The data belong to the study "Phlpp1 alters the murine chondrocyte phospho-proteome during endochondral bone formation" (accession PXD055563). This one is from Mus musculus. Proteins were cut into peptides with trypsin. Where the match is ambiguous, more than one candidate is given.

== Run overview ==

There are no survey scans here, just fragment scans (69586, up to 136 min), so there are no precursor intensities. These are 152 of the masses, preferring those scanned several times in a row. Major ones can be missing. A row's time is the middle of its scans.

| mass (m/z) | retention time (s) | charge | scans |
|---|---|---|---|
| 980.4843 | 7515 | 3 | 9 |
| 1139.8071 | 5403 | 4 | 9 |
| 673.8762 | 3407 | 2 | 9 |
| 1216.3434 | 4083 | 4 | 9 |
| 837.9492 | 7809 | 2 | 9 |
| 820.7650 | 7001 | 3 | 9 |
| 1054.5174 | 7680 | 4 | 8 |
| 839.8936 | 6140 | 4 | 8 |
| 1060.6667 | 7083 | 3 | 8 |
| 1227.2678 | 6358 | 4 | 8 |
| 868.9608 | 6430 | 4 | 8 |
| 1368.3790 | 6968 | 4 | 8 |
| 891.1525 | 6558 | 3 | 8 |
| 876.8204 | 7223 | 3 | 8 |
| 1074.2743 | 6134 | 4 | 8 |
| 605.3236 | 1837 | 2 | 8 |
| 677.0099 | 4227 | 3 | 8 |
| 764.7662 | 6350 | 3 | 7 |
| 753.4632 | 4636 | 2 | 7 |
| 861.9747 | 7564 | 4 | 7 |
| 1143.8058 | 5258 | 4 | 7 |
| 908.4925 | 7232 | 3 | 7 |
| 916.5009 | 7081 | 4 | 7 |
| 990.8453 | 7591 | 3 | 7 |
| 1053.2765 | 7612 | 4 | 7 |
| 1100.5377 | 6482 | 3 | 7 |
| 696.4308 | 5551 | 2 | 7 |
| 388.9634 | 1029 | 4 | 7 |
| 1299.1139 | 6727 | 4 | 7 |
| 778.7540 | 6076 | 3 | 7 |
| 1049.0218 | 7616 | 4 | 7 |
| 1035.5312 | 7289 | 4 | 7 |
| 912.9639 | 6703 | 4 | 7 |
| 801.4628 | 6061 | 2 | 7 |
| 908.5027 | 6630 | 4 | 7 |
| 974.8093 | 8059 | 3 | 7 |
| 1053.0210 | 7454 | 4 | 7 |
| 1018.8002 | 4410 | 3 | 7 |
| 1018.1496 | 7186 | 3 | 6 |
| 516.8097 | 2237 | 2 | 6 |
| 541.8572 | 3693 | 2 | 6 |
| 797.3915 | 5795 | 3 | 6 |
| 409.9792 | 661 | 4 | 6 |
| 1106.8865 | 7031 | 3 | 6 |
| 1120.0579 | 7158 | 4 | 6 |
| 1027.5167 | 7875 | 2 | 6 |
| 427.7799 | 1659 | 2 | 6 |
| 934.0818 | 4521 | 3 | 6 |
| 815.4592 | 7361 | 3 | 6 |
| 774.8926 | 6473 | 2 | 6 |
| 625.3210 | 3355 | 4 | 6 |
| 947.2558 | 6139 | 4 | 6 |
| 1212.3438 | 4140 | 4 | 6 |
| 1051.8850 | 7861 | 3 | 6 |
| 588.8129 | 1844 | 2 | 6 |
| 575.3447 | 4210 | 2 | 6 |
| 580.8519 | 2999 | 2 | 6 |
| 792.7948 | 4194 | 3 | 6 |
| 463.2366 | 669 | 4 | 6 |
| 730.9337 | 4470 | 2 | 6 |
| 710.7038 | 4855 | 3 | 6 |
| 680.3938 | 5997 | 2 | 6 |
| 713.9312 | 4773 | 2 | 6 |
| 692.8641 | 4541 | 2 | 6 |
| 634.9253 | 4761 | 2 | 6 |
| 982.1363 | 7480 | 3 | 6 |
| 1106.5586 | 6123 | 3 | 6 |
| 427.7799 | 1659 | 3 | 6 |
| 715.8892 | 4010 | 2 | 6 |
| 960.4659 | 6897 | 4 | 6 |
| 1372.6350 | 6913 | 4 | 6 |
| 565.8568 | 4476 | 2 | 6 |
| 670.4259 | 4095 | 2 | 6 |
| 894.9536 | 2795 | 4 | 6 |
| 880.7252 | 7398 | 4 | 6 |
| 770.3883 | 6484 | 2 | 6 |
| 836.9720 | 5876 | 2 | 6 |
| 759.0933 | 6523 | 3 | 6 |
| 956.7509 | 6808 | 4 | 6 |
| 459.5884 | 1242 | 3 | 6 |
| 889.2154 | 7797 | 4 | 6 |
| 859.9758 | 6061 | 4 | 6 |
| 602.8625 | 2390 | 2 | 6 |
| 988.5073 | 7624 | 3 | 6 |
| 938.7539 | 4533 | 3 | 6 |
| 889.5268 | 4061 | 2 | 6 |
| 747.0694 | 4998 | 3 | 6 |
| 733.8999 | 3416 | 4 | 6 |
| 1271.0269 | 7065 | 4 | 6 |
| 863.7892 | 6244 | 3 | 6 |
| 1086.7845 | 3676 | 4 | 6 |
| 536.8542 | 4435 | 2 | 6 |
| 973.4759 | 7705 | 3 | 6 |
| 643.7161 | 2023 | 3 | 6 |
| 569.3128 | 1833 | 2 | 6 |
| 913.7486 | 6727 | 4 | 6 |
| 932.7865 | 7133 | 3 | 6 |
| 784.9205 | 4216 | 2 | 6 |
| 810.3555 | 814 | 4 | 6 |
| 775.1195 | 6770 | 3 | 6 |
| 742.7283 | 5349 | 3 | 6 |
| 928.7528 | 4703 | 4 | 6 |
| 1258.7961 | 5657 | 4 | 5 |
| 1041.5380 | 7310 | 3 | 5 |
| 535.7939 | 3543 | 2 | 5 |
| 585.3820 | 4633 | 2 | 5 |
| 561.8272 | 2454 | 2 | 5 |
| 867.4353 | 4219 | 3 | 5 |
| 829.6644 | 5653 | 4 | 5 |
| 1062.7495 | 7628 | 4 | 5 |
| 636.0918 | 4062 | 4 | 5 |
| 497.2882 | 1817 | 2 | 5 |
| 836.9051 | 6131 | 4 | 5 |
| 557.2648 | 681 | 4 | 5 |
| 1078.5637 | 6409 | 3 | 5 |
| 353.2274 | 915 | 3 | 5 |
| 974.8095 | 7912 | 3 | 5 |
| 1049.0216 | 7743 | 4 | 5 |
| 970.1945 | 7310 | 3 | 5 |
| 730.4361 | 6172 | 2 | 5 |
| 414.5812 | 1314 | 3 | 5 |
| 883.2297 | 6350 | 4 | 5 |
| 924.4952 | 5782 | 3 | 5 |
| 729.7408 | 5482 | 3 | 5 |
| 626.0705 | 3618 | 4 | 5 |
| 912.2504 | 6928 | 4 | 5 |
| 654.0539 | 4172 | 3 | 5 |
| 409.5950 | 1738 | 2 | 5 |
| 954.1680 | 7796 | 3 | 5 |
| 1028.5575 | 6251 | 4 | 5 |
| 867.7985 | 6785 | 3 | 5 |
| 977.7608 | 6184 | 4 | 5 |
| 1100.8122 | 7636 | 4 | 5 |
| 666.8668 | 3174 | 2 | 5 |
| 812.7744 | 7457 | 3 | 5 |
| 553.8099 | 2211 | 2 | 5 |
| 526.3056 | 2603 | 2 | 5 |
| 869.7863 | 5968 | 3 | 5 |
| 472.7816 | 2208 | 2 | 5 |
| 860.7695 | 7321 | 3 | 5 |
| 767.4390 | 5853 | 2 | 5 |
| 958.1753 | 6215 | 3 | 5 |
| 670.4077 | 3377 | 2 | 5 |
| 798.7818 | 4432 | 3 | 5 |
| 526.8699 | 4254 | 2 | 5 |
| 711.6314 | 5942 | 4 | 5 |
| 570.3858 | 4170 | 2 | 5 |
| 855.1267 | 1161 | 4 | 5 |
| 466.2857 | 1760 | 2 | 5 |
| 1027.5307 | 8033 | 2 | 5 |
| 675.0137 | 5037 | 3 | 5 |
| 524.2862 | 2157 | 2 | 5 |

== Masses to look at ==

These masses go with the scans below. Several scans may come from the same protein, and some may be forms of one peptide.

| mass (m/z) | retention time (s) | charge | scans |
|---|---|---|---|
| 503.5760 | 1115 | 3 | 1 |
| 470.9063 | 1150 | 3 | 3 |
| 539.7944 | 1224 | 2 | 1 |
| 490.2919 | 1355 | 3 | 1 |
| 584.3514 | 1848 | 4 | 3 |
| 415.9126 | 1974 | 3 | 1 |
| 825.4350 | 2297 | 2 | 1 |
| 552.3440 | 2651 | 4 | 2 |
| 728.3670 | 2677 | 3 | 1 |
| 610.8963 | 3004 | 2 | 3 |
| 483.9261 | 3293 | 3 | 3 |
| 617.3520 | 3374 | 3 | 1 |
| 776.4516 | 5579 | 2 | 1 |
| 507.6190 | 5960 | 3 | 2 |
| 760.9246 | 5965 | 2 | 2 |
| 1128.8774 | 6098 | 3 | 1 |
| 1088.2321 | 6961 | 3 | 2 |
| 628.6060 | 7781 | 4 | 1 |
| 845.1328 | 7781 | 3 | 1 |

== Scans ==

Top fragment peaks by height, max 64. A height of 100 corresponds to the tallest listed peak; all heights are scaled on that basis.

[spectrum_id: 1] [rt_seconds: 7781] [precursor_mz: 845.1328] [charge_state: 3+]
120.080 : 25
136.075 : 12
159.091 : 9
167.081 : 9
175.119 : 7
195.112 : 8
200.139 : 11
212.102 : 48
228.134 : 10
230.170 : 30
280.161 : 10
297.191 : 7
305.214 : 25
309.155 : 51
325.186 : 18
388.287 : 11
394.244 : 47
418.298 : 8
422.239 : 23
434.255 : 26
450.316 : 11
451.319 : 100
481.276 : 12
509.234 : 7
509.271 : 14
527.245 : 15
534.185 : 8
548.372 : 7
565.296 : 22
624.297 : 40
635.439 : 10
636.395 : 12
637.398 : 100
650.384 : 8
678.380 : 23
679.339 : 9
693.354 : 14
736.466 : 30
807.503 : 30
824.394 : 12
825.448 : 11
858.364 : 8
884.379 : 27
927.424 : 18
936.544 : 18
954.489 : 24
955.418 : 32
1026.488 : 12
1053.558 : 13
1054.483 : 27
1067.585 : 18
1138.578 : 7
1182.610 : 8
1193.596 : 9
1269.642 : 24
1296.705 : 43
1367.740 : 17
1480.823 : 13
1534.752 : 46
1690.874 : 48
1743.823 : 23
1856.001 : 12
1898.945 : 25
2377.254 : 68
Shortlist:
  (tmtpro)-EMIFEVLAPLAENDAIK(tmtpro), carrying a sodium ion in place of a proton (+21.982 Da) at an undetermined site	90%
Source protein: Rap1 GTPase-GDP dissociation stimulator 1 (Rap1gds1, E9Q912)
Annotated peaks:
451.319,y1
1296.705,y9
434.255,b1
1898.945,b14
305.214,cleaved tag
120.080,imm(F)
954.489,b5
678.380,b3
565.296,b2
1367.740,y10
1053.558,b6
1480.823,y11
1856.001,y14
825.448,b4
635.439,y3
650.384,a3

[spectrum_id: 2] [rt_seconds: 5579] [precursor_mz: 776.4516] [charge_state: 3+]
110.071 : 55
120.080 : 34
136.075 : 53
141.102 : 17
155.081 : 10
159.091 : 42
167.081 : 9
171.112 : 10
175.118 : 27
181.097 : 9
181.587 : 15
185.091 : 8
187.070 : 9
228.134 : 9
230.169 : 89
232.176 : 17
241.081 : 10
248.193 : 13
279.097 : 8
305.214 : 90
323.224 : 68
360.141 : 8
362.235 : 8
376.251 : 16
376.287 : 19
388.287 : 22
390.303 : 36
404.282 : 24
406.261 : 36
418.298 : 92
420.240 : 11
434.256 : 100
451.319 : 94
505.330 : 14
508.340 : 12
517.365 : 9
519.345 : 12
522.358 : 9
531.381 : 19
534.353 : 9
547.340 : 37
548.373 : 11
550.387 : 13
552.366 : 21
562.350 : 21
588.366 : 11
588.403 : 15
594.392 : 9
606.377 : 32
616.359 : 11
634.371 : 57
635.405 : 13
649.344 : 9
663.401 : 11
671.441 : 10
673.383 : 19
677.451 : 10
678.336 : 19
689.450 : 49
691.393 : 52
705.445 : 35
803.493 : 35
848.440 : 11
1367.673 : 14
Shortlist: unidentified

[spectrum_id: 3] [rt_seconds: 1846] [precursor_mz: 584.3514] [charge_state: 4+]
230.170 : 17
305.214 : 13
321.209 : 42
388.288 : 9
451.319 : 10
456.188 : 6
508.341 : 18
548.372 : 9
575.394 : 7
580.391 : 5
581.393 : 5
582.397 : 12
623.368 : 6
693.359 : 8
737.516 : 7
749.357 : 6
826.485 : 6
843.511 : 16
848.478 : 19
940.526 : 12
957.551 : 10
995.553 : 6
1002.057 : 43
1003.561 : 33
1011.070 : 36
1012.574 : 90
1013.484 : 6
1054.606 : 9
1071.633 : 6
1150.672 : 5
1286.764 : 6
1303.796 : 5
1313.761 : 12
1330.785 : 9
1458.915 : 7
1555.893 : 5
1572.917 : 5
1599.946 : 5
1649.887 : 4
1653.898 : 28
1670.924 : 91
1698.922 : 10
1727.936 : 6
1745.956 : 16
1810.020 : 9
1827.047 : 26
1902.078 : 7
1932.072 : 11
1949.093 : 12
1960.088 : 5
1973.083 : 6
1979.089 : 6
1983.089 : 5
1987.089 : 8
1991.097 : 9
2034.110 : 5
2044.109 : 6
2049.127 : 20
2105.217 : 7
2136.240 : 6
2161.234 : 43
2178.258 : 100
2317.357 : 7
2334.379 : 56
Shortlist:
  (tmtpro)-RRPENPK(tmtpro)PQDGK(tmtpro)	90%
Source protein: Y-box-binding protein 1 (Ybx1, P62960)
Annotated peaks:
2334.379,parent
1827.047,b10
848.478,y5
508.341,y2
843.511,b4
305.214,cleaved tag
940.526,b5-NH3
957.551,b5
451.319,y1
1054.606,b6
1810.020,b10-NH3
826.485,b4-NH3
623.368,y3

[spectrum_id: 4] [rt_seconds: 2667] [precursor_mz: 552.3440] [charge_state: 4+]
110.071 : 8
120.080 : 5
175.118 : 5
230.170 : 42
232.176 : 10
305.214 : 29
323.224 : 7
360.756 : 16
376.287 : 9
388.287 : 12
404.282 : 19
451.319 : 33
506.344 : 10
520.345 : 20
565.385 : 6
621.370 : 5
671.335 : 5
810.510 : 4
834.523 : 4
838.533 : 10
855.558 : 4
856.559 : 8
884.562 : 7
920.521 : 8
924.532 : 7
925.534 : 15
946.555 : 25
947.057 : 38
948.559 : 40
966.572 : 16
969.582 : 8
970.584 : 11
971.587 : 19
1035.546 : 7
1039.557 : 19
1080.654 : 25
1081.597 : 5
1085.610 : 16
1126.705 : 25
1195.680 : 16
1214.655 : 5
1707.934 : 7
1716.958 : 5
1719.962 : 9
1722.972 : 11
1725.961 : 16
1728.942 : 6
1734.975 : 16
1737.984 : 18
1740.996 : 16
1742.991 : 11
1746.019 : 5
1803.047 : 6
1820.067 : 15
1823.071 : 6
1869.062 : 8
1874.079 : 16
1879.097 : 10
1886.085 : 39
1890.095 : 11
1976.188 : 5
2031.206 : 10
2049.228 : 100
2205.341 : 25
Shortlist:
  (tmtpro)-VK(tmtpro)EN(deam)DQK(tmtpro)K(tmtpro)	99%
Source protein: Large ribosomal subunit protein eL21 (Rpl21, O09167)
Annotated peaks:
451.319,y1
305.214,cleaved tag
1126.705,y4
1080.654,b4
404.282,b1
1195.680,b5
506.344,y3(2+)
376.287,a1
621.370,y5(2+)

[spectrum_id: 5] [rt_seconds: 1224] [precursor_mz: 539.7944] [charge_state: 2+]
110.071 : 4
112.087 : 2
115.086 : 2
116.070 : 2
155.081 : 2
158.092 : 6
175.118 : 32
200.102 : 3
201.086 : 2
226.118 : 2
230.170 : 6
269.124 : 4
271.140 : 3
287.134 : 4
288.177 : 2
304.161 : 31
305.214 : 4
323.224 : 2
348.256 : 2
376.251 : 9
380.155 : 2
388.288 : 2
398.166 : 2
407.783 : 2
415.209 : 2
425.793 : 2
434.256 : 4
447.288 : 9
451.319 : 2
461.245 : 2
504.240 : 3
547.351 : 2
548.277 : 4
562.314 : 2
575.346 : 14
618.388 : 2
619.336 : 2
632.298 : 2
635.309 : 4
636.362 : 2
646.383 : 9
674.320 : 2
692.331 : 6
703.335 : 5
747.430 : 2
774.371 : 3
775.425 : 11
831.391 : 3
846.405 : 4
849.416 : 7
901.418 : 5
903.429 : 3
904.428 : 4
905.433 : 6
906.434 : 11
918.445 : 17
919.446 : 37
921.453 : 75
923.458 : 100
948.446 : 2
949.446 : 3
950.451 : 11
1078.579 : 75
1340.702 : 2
Shortlist:
  (tmtpro)-AAQAEER	99%
Source protein: Serine/threonine-protein kinase TAO2 (Taok2, Q6ZQ29)
Annotated peaks:
1078.579,parent
175.118,y1
304.161,y2
575.346,b3
775.425,b5
646.383,b4
447.288,b2
376.251,b1
158.092,y1-NH3
703.335,y6
305.214,cleaved tag
287.134,y2-NH3
504.240,y4
271.140,AQA internal
112.087,imm(R-NH3)
747.430,a5
348.256,a1
547.351,a3
618.388,a4
632.298,y5

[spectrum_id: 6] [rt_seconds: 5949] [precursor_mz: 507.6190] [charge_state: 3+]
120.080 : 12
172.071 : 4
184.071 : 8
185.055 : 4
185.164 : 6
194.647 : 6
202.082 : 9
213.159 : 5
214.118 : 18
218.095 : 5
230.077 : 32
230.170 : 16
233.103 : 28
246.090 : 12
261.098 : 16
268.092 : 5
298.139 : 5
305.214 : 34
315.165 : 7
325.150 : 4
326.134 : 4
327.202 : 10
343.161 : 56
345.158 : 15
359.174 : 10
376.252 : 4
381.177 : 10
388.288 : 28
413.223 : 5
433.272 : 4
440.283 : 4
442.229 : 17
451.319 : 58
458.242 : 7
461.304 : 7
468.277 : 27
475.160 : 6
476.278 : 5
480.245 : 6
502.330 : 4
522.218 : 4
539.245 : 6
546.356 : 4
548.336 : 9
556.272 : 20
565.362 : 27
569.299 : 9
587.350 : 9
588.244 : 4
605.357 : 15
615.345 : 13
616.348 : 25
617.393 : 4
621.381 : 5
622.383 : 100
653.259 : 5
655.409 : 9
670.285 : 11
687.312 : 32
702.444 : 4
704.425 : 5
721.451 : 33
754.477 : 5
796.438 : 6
Shortlist:
  NDIVNMLVGNK(tmtpro)	99%
Source protein: Ras-related protein Rab-18 (Rab18, P35293)
Annotated peaks:
622.383,y3
451.319,y1
343.161,b3
305.214,cleaved tag
721.451,y4
687.312,b6
230.077,b2
565.362,y2
556.272,b5
214.118,VN internal
442.229,b4
605.357,y3-NH3
345.158,VNM internal
246.090,NM internal
670.285,b6-NH3
327.202,IVN internal
359.174,NML internal
548.336,y2-NH3
202.082,a2
315.165,a3
458.242,IVNM internal
185.164,IV-CO internal
539.245,b5-NH3
704.425,y4-NH3
213.159,IV internal
218.095,NM-CO internal
326.134,b3-NH3
325.150,b3-H2O
172.071,GN internal

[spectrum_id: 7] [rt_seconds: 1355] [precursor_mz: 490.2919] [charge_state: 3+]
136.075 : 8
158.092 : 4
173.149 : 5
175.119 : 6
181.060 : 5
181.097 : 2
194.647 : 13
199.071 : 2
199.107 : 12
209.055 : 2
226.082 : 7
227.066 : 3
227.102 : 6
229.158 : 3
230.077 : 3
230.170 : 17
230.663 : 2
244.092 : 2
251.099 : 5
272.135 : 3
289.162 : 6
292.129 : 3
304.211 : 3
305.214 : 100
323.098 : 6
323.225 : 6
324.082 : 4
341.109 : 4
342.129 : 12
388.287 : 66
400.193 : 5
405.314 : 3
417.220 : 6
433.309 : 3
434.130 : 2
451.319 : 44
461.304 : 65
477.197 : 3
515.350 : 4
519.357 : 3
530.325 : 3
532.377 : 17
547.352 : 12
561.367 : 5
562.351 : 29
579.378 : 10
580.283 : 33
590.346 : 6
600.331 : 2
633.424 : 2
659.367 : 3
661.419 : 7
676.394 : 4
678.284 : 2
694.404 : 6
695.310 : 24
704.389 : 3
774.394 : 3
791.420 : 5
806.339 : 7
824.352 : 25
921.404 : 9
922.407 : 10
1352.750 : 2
Shortlist:
  VK(tmtpro)ENDQK(tmtpro)	99%
Source protein: Large ribosomal subunit protein eL21 (Rpl21, O09167)
Annotated peaks:
305.214,cleaved tag
451.319,y1
562.351,y2-NH3
532.377,b2
579.378,y2
661.419,b3
694.404,y3
561.367,y2-H2O
791.420,y4-NH3
515.350,b2-NH3
676.394,y3-H2O
433.309,y1-H2O
633.424,a3

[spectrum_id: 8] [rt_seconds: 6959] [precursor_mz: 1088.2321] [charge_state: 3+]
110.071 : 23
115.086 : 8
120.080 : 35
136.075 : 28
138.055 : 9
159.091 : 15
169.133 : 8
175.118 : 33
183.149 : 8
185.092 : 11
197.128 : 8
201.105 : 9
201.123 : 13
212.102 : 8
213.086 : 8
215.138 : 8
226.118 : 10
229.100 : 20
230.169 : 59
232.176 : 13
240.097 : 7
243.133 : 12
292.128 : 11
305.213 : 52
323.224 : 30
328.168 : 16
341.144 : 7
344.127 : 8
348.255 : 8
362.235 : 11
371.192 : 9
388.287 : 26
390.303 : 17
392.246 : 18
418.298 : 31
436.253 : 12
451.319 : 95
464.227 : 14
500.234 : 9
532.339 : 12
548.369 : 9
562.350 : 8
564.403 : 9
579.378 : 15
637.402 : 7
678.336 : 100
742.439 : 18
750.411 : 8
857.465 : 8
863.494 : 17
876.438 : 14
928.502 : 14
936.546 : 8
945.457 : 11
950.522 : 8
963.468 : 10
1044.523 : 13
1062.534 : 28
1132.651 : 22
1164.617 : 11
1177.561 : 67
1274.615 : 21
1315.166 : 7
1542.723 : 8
Shortlist:
  (tmtpro)-SGNDPTSVDPMVLEQYVVVADYQK(tmtpro)	99%
Source protein: SH3 and PX domain-containing protein 2B (Sh3pxd2b, A2AAY5)
Annotated peaks:
678.336,b4
451.319,y1
1177.561,b9
305.213,cleaved tag
1062.534,b8
136.075,imm(Y)
1274.615,b10
229.100,PM internal
392.246,b1
742.439,y3
328.168,PMV internal
579.378,y2
876.438,b6
928.502,y5
1044.523,b8-H2O
243.133,LE internal
945.457,b7-H2O
292.128,QY internal
185.092,DP-CO internal
963.468,b7
201.105,PM-CO internal
500.234,PTSVD internal
371.192,LEQ internal
562.350,y2-NH3
344.127,DPM internal
857.465,y4
215.138,LE-CO internal
213.086,DP internal
750.411,y10-NH3(2+)

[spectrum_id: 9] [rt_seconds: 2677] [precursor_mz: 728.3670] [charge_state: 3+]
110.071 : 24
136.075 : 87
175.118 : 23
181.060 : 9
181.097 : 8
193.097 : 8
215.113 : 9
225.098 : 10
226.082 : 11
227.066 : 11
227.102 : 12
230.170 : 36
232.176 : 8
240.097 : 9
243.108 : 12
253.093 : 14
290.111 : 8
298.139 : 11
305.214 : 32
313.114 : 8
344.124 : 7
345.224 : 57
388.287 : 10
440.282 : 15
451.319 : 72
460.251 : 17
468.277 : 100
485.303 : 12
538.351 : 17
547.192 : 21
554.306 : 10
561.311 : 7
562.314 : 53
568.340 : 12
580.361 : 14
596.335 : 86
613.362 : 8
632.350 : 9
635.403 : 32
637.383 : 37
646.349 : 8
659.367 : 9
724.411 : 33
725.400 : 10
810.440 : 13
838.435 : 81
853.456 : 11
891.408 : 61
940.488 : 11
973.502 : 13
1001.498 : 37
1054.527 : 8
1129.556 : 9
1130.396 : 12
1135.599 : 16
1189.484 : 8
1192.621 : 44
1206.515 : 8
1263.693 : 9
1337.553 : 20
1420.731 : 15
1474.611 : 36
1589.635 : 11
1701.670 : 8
Shortlist:
  (tmtpro)-YQQNYQNSESGEK(tmtpro)	99%
Source protein: Y-box-binding protein 1 (Ybx1, P62960)
Annotated peaks:
468.277,b1
136.075,imm(Y)
596.335,b2
838.435,b4
451.319,y1
1001.498,b5
637.383,y3
724.411,y4
305.214,cleaved tag
440.282,a1
580.361,y2
973.502,a5
810.440,a4
243.108,QN internal
568.340,a2
853.456,y5
940.488,y6
215.113,QN-CO internal
1129.556,b6
1054.527,y7

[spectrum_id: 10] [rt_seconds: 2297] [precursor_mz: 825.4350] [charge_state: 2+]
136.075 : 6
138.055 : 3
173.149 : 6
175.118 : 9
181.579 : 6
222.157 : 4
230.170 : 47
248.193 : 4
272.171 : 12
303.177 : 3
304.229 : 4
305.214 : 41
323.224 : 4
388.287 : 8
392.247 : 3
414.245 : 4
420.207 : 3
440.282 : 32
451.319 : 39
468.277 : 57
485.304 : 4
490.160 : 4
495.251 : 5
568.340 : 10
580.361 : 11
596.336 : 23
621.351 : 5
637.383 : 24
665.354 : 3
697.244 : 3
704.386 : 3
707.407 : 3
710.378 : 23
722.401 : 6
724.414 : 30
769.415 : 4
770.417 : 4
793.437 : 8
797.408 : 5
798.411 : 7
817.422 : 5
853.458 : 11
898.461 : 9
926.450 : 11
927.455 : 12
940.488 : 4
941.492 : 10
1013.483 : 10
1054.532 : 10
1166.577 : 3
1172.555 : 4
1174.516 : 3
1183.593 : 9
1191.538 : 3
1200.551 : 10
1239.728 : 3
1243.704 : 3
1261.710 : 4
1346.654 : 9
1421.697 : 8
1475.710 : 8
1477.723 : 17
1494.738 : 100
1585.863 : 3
Relative to scan 9, the neutral mass is about 533.22 Da lighter. Shared peaks include that scan's b2, y1, y2, y3, y4, y5, y6 and y7.
Shortlist:
  (tmtpro)-YQNSESGEK(tmtpro)	99%
Source protein: Y-box-binding protein 1 (Ybx1, P62960)
Annotated peaks:
468.277,b1
305.214,cleaved tag
451.319,y1
440.282,a1
724.414,y4
637.383,y3
596.336,b2
710.378,b3
927.455,b5+i
580.361,y2
926.450,b5
853.458,y5
568.340,a2
1013.483,b6
1054.532,y7
898.461,a5
136.075,imm(Y)
797.408,b4
769.415,a4
940.488,y6

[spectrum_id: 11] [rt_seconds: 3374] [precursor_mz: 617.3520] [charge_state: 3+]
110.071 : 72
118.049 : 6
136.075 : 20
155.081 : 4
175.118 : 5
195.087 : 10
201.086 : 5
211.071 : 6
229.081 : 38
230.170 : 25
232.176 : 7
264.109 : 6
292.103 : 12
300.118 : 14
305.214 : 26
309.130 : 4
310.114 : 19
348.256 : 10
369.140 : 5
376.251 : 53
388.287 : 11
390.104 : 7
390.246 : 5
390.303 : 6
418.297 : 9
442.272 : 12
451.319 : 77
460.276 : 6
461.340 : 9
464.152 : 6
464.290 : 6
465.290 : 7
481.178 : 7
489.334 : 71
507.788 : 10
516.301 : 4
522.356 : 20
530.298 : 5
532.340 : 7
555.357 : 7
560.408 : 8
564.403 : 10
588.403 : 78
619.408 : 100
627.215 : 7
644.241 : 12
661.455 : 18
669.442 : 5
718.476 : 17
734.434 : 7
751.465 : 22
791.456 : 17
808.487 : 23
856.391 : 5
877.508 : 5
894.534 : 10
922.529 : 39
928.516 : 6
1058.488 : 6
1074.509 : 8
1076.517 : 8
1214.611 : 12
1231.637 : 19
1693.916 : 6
Shortlist:
  (tmtpro)-ALVYGNHGDPAK(tmtpro)	99%
Source protein: Enoyl-[acyl-carrier-protein] reductase, mitochondrial (Mecr, Q9DCS3)
Annotated peaks:
619.408,y3
588.403,b3
451.319,y1
110.071,imm(H)
489.334,b2
376.251,b1
922.529,b6
305.214,cleaved tag
808.487,b5
751.465,b4
136.075,imm(Y)
522.356,y2
310.114,HGD internal
1231.637,b9
791.456,y5
1214.611,b9-NH3
894.534,a6
195.087,HG internal
348.256,a1
461.340,a2
560.408,a3
734.434,y4
928.516,y6
530.298,b7(2+)
309.130,GNH internal

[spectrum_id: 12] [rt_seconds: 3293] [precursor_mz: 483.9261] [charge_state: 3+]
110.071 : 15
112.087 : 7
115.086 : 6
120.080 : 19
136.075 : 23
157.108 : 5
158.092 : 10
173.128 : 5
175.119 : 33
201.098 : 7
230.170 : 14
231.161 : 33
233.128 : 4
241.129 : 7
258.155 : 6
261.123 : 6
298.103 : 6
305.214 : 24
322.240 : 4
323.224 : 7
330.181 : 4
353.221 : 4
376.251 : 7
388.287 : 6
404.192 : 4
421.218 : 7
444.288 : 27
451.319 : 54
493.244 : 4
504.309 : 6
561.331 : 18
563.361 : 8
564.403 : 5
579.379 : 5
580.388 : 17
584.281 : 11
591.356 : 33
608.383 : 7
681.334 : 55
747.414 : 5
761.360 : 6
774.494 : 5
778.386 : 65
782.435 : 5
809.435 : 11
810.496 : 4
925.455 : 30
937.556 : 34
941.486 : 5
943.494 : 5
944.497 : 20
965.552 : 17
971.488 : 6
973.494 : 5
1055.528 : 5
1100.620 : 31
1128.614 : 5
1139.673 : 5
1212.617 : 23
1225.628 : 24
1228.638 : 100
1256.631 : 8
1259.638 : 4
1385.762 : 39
Shortlist:
  (tmtpro)-RFPPYYM(ox)R	99%
Source protein: Y-box-binding protein 1 (Ybx1, P62960)
Annotated peaks:
778.386,y6-CH4SO
681.334,y5-CH4SO
937.556,a5
231.161,b1(2+)
175.119,y1
591.356,b2-NH3
1100.620,a6
925.455,y7-CH4SO
305.214,cleaved tag
136.075,imm(Y)
120.080,imm(F)
580.388,a2
965.552,b5
584.281,y4-CH4SO
158.092,y1-NH3
421.218,y3-CH4SO
608.383,b2
112.087,imm(R-NH3)
258.155,y2-CH4SO
1128.614,b6
157.108,y1-H2O
353.221,b3(2+)

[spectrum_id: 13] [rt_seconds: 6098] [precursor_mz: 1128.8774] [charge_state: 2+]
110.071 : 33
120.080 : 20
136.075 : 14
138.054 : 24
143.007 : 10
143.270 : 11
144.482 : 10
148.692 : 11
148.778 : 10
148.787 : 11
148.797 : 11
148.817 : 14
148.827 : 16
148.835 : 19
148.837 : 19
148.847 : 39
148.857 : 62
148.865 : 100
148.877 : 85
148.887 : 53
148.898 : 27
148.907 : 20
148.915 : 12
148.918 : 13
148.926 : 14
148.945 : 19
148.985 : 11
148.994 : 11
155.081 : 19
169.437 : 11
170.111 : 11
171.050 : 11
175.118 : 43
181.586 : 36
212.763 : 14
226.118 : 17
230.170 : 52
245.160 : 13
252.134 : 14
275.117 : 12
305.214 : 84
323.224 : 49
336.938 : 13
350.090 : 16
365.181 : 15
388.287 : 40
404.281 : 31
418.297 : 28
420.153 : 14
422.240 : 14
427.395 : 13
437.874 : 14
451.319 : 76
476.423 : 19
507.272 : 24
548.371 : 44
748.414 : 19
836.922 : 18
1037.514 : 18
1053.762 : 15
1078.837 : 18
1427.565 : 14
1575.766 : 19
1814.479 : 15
Shortlist: unassigned

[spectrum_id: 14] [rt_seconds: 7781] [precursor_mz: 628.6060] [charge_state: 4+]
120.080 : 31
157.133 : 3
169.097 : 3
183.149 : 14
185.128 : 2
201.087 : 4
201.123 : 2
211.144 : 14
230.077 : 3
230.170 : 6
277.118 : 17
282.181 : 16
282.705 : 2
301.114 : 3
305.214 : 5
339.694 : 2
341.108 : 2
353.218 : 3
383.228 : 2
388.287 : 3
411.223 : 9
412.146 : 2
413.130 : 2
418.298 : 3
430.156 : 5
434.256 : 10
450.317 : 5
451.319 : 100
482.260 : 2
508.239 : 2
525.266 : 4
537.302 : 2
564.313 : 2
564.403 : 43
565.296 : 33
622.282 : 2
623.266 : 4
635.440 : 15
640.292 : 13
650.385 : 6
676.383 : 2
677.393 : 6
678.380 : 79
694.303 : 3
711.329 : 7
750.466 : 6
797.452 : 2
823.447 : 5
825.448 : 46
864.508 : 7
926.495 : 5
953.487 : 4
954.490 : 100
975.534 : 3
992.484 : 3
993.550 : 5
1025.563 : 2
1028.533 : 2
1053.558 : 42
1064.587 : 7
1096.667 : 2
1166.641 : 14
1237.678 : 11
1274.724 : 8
Relative to scan 1, this peptide measures about 21.98 Da lighter. Shared peaks include that scan's b1, b2, b3, b4, b5, b6, y1 and y3. Moved by the same mass: that scan's y9 to 1274.724.
Shortlist:
  (tmtpro)-EMIFEVLAPLAENDAIK(tmtpro)	99%
Source protein: Rap1 GTPase-GDP dissociation stimulator 1 (Rap1gds1, E9Q912)
Annotated peaks:
451.319,y1
954.490,b5
678.380,b3
825.448,b4
564.403,y2
1053.558,b6
565.296,b2
120.080,imm(F)
277.118,FE internal
282.181,LAP internal
635.440,y3
183.149,PL-CO internal
211.144,PL internal
1166.641,b7
640.292,PLAEND internal
1237.678,b8
434.256,b1
411.223,PLAE internal
1274.724,y9
864.508,y5
1064.587,y7
750.466,y4
650.385,a3
993.550,y6
305.214,cleaved tag
430.156,AEND internal
926.495,a5
525.266,PLAEN internal
201.087,AE internal
157.133,LA-CO internal
169.097,AP internal
353.218,APLA internal
230.077,ND internal
975.534,y6-H2O
301.114,NDA internal
282.705,y2(2+)
797.452,a4
185.128,LA internal
537.302,a2
1025.563,a6

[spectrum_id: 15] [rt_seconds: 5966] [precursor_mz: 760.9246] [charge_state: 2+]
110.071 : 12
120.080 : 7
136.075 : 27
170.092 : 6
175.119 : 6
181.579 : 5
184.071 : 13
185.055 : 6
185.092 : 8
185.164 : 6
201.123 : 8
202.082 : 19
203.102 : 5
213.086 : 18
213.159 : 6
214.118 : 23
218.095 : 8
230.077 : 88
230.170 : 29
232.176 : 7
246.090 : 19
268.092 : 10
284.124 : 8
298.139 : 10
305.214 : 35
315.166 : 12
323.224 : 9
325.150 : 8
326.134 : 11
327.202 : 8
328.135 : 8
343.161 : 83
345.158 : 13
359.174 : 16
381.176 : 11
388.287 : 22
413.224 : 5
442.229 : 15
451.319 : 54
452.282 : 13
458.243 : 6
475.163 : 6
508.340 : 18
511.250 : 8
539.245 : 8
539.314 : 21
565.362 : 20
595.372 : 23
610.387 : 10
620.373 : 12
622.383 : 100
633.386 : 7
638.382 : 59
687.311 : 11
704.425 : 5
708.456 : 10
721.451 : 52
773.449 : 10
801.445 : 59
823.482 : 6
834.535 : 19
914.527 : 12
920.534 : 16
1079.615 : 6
The same neutral mass as scan 6, in a different charge state and at about the same time. Shared peaks include that scan's b2, b3, b4, b6, y1, y2, y3 and y4.
Shortlist:
  NDIVNMLVGNK(tmtpro)	99%
Source protein: Ras-related protein Rab-18 (Rab18, P35293)
Annotated peaks:
622.383,y3
230.077,b2
343.161,b3
451.319,y1
721.451,y4
305.214,cleaved tag
214.118,VN internal
565.362,y2
246.090,NM internal
834.535,y5
202.082,a2
359.174,NML internal
442.229,b4
345.158,VNM internal
315.166,a3
687.311,b6
326.134,b3-NH3
218.095,NM-CO internal
325.150,b3-H2O
539.245,b5-NH3
327.202,IVN internal
1079.615,y7
458.243,IVNM internal
185.164,IV-CO internal
213.159,IV internal
704.425,y4-NH3

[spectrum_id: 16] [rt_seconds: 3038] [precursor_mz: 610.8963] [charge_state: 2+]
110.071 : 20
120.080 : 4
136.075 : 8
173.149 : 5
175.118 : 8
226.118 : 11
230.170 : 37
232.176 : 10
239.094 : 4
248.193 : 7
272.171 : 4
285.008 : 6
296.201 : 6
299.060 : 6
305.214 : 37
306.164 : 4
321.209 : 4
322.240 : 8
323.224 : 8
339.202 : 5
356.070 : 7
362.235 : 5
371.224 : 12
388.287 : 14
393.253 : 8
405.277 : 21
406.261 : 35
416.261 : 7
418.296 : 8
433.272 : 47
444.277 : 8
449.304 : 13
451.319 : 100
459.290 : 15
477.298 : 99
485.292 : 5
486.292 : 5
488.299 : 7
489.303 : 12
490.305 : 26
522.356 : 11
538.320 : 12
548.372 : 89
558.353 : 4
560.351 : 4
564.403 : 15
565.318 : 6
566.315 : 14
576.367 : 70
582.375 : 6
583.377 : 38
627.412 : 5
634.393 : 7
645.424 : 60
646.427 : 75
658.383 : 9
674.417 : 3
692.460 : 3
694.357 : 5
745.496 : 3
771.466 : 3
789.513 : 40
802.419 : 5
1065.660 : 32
Shortlist: no confident match

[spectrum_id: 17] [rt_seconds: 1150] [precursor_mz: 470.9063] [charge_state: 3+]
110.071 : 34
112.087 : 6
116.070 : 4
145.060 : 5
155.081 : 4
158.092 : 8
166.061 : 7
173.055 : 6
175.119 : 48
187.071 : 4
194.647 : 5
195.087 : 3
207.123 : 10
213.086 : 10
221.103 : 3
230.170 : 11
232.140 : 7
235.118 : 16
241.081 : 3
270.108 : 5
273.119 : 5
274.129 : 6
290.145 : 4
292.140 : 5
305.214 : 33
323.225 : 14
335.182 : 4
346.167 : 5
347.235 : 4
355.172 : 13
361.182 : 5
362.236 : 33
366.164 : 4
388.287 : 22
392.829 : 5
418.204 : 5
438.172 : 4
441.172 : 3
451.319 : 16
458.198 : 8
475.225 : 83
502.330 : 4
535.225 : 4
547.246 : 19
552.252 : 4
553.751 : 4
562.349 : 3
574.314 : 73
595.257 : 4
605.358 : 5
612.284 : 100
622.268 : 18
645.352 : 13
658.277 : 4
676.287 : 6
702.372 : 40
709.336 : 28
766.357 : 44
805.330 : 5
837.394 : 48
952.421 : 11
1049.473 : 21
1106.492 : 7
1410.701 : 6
Shortlist:
  (tmtpro)-PGEGGPHGQDR	65%
  (tmtpro)-PGEGPGHGQDR	10%
Annotated peaks (top candidate):
612.284,y5
475.225,y4
175.119,y1
766.357,y7
702.372,b5
110.071,imm(H)
305.214,cleaved tag
709.336,y6
235.118,PH internal
355.172,y6(2+)
645.352,b4
952.421,y9
207.123,PH-CO internal
158.092,y1-NH3
458.198,y4-NH3
1410.701,parent
112.087,imm(R-NH3)
273.119,y2-NH3
418.204,y3
346.167,y6-H2O(2+)
292.140,GPH internal
595.257,y5-NH3
155.081,GP internal
535.225,PHGQD internal
438.172,HGQD internal
290.145,y2
187.071,GE internal
195.087,HG internal

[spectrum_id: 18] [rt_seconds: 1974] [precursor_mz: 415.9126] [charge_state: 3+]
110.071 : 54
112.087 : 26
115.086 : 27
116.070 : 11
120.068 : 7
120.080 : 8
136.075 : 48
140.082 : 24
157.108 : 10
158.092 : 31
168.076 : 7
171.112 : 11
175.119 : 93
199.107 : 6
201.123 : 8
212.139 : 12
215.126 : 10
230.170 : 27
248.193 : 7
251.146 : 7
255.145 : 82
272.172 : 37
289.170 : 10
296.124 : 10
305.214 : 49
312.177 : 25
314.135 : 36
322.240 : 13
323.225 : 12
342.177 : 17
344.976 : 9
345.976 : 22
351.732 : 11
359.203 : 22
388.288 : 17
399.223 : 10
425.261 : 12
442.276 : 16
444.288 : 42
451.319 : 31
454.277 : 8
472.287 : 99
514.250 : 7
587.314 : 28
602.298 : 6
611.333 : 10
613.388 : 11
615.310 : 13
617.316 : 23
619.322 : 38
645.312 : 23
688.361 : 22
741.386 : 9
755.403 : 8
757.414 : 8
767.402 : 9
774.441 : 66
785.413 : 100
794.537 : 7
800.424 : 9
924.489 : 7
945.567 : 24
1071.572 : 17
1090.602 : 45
Shortlist:
  (tmtpro)-RPTDISPR	99%
Source protein: CST complex subunit CTC1 (Ctc1, Q5SUQ9)
Annotated peaks:
785.413,y7
472.287,y4
175.119,y1
255.145,y2-NH3
774.441,b4
305.214,cleaved tag
272.172,y2
314.135,PTD internal
158.092,y1-NH3
587.314,y5
112.087,imm(R-NH3)
359.203,y3
688.361,y6
342.177,y3-NH3
171.112,PT-CO internal
296.124,PTD-H2O internal
157.108,y1-H2O
767.402,y7-H2O
454.277,y4-H2O
757.414,b4-NH3
201.123,IS internal
514.250,PTDIS internal
199.107,PT internal

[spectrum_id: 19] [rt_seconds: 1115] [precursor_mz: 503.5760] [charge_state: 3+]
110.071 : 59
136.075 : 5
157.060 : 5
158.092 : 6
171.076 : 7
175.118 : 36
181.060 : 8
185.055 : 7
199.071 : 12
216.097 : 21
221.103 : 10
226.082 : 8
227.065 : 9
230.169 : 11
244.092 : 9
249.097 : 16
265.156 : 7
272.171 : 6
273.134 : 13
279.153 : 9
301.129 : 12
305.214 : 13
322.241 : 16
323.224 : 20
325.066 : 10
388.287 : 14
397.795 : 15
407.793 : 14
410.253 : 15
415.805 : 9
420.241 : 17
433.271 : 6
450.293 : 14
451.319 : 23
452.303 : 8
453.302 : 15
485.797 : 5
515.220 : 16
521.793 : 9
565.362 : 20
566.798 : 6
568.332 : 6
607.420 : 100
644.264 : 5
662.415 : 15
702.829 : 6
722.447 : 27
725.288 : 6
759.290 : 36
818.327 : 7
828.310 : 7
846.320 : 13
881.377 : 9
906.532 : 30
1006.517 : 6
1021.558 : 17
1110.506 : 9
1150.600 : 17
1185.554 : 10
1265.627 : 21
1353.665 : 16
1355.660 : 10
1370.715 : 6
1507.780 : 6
Shortlist:
  (tmtpro)-DHAGVM(diox)GESNR	40%
Source protein: Rap1 GTPase-GDP dissociation stimulator 1 (Rap1gds1, E9Q912), if the peptide is right
Annotated peaks:
110.071,imm(H)
175.118,y1
420.241,b1
305.214,cleaved tag
881.377,y8
279.153,b2(2+)
725.288,y6
158.092,y1-NH3

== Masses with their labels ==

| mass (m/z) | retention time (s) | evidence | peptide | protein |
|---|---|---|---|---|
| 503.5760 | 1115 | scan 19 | (tmtpro)-DHAGVM(diox)GESNR (only a guess) | Rap1gds1, if the peptide is right |
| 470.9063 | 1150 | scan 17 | (tmtpro)-PGEGGPHGQDR (uncertain) | - |
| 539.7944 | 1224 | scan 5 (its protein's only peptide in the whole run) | (tmtpro)-AAQAEER | Taok2 (rests on one peptide) |
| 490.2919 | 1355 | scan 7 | VK(tmtpro)ENDQK(tmtpro) | Rpl21 |
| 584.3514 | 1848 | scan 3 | (tmtpro)-RRPENPK(tmtpro)PQDGK(tmtpro) | Ybx1 |
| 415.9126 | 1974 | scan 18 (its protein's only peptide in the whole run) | (tmtpro)-RPTDISPR | Ctc1 (rests on one peptide) |
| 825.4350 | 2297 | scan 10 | (tmtpro)-YQNSESGEK(tmtpro) | Ybx1 |
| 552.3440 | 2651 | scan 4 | (tmtpro)-VK(tmtpro)EN(deam)DQK(tmtpro)K(tmtpro) | Rpl21 |
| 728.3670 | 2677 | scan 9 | (tmtpro)-YQQNYQNSESGEK(tmtpro) | Ybx1 |
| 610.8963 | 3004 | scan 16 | unlabelled | - |
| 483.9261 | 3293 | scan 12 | (tmtpro)-RFPPYYM(ox)R | Ybx1 |
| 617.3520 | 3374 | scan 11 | (tmtpro)-ALVYGNHGDPAK(tmtpro) | Mecr |
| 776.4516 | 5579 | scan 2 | unlabelled | - |
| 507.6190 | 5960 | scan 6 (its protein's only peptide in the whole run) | NDIVNMLVGNK(tmtpro) | Rab18 (rests on one peptide) |
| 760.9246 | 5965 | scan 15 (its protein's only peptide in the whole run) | NDIVNMLVGNK(tmtpro) | Rab18 (rests on one peptide) |
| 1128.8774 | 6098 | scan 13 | unlabelled | - |
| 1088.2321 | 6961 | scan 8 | (tmtpro)-SGNDPTSVDPMVLEQYVVVADYQK(tmtpro) | Sh3pxd2b |
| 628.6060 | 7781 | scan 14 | (tmtpro)-EMIFEVLAPLAENDAIK(tmtpro) | Rap1gds1 |
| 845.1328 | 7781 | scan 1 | (tmtpro)-EMIFEVLAPLAENDAIK(tmtpro) with a sodium ion in place of a proton (+21.982 Da) (unlocalised) | Rap1gds1 |

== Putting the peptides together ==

- Scans 3, 9, 10 and 12: 4 peptides of Y-box-binding protein 1 (Ybx1, P62960). These scans cover residues 156-168, 190-197 and 288-299 of its 322 residues.
- Scans 4 and 7: 2 peptides of Large ribosomal subunit protein eL21 (Rpl21, O09167). These scans cover residues 109-116 of its 160 residues.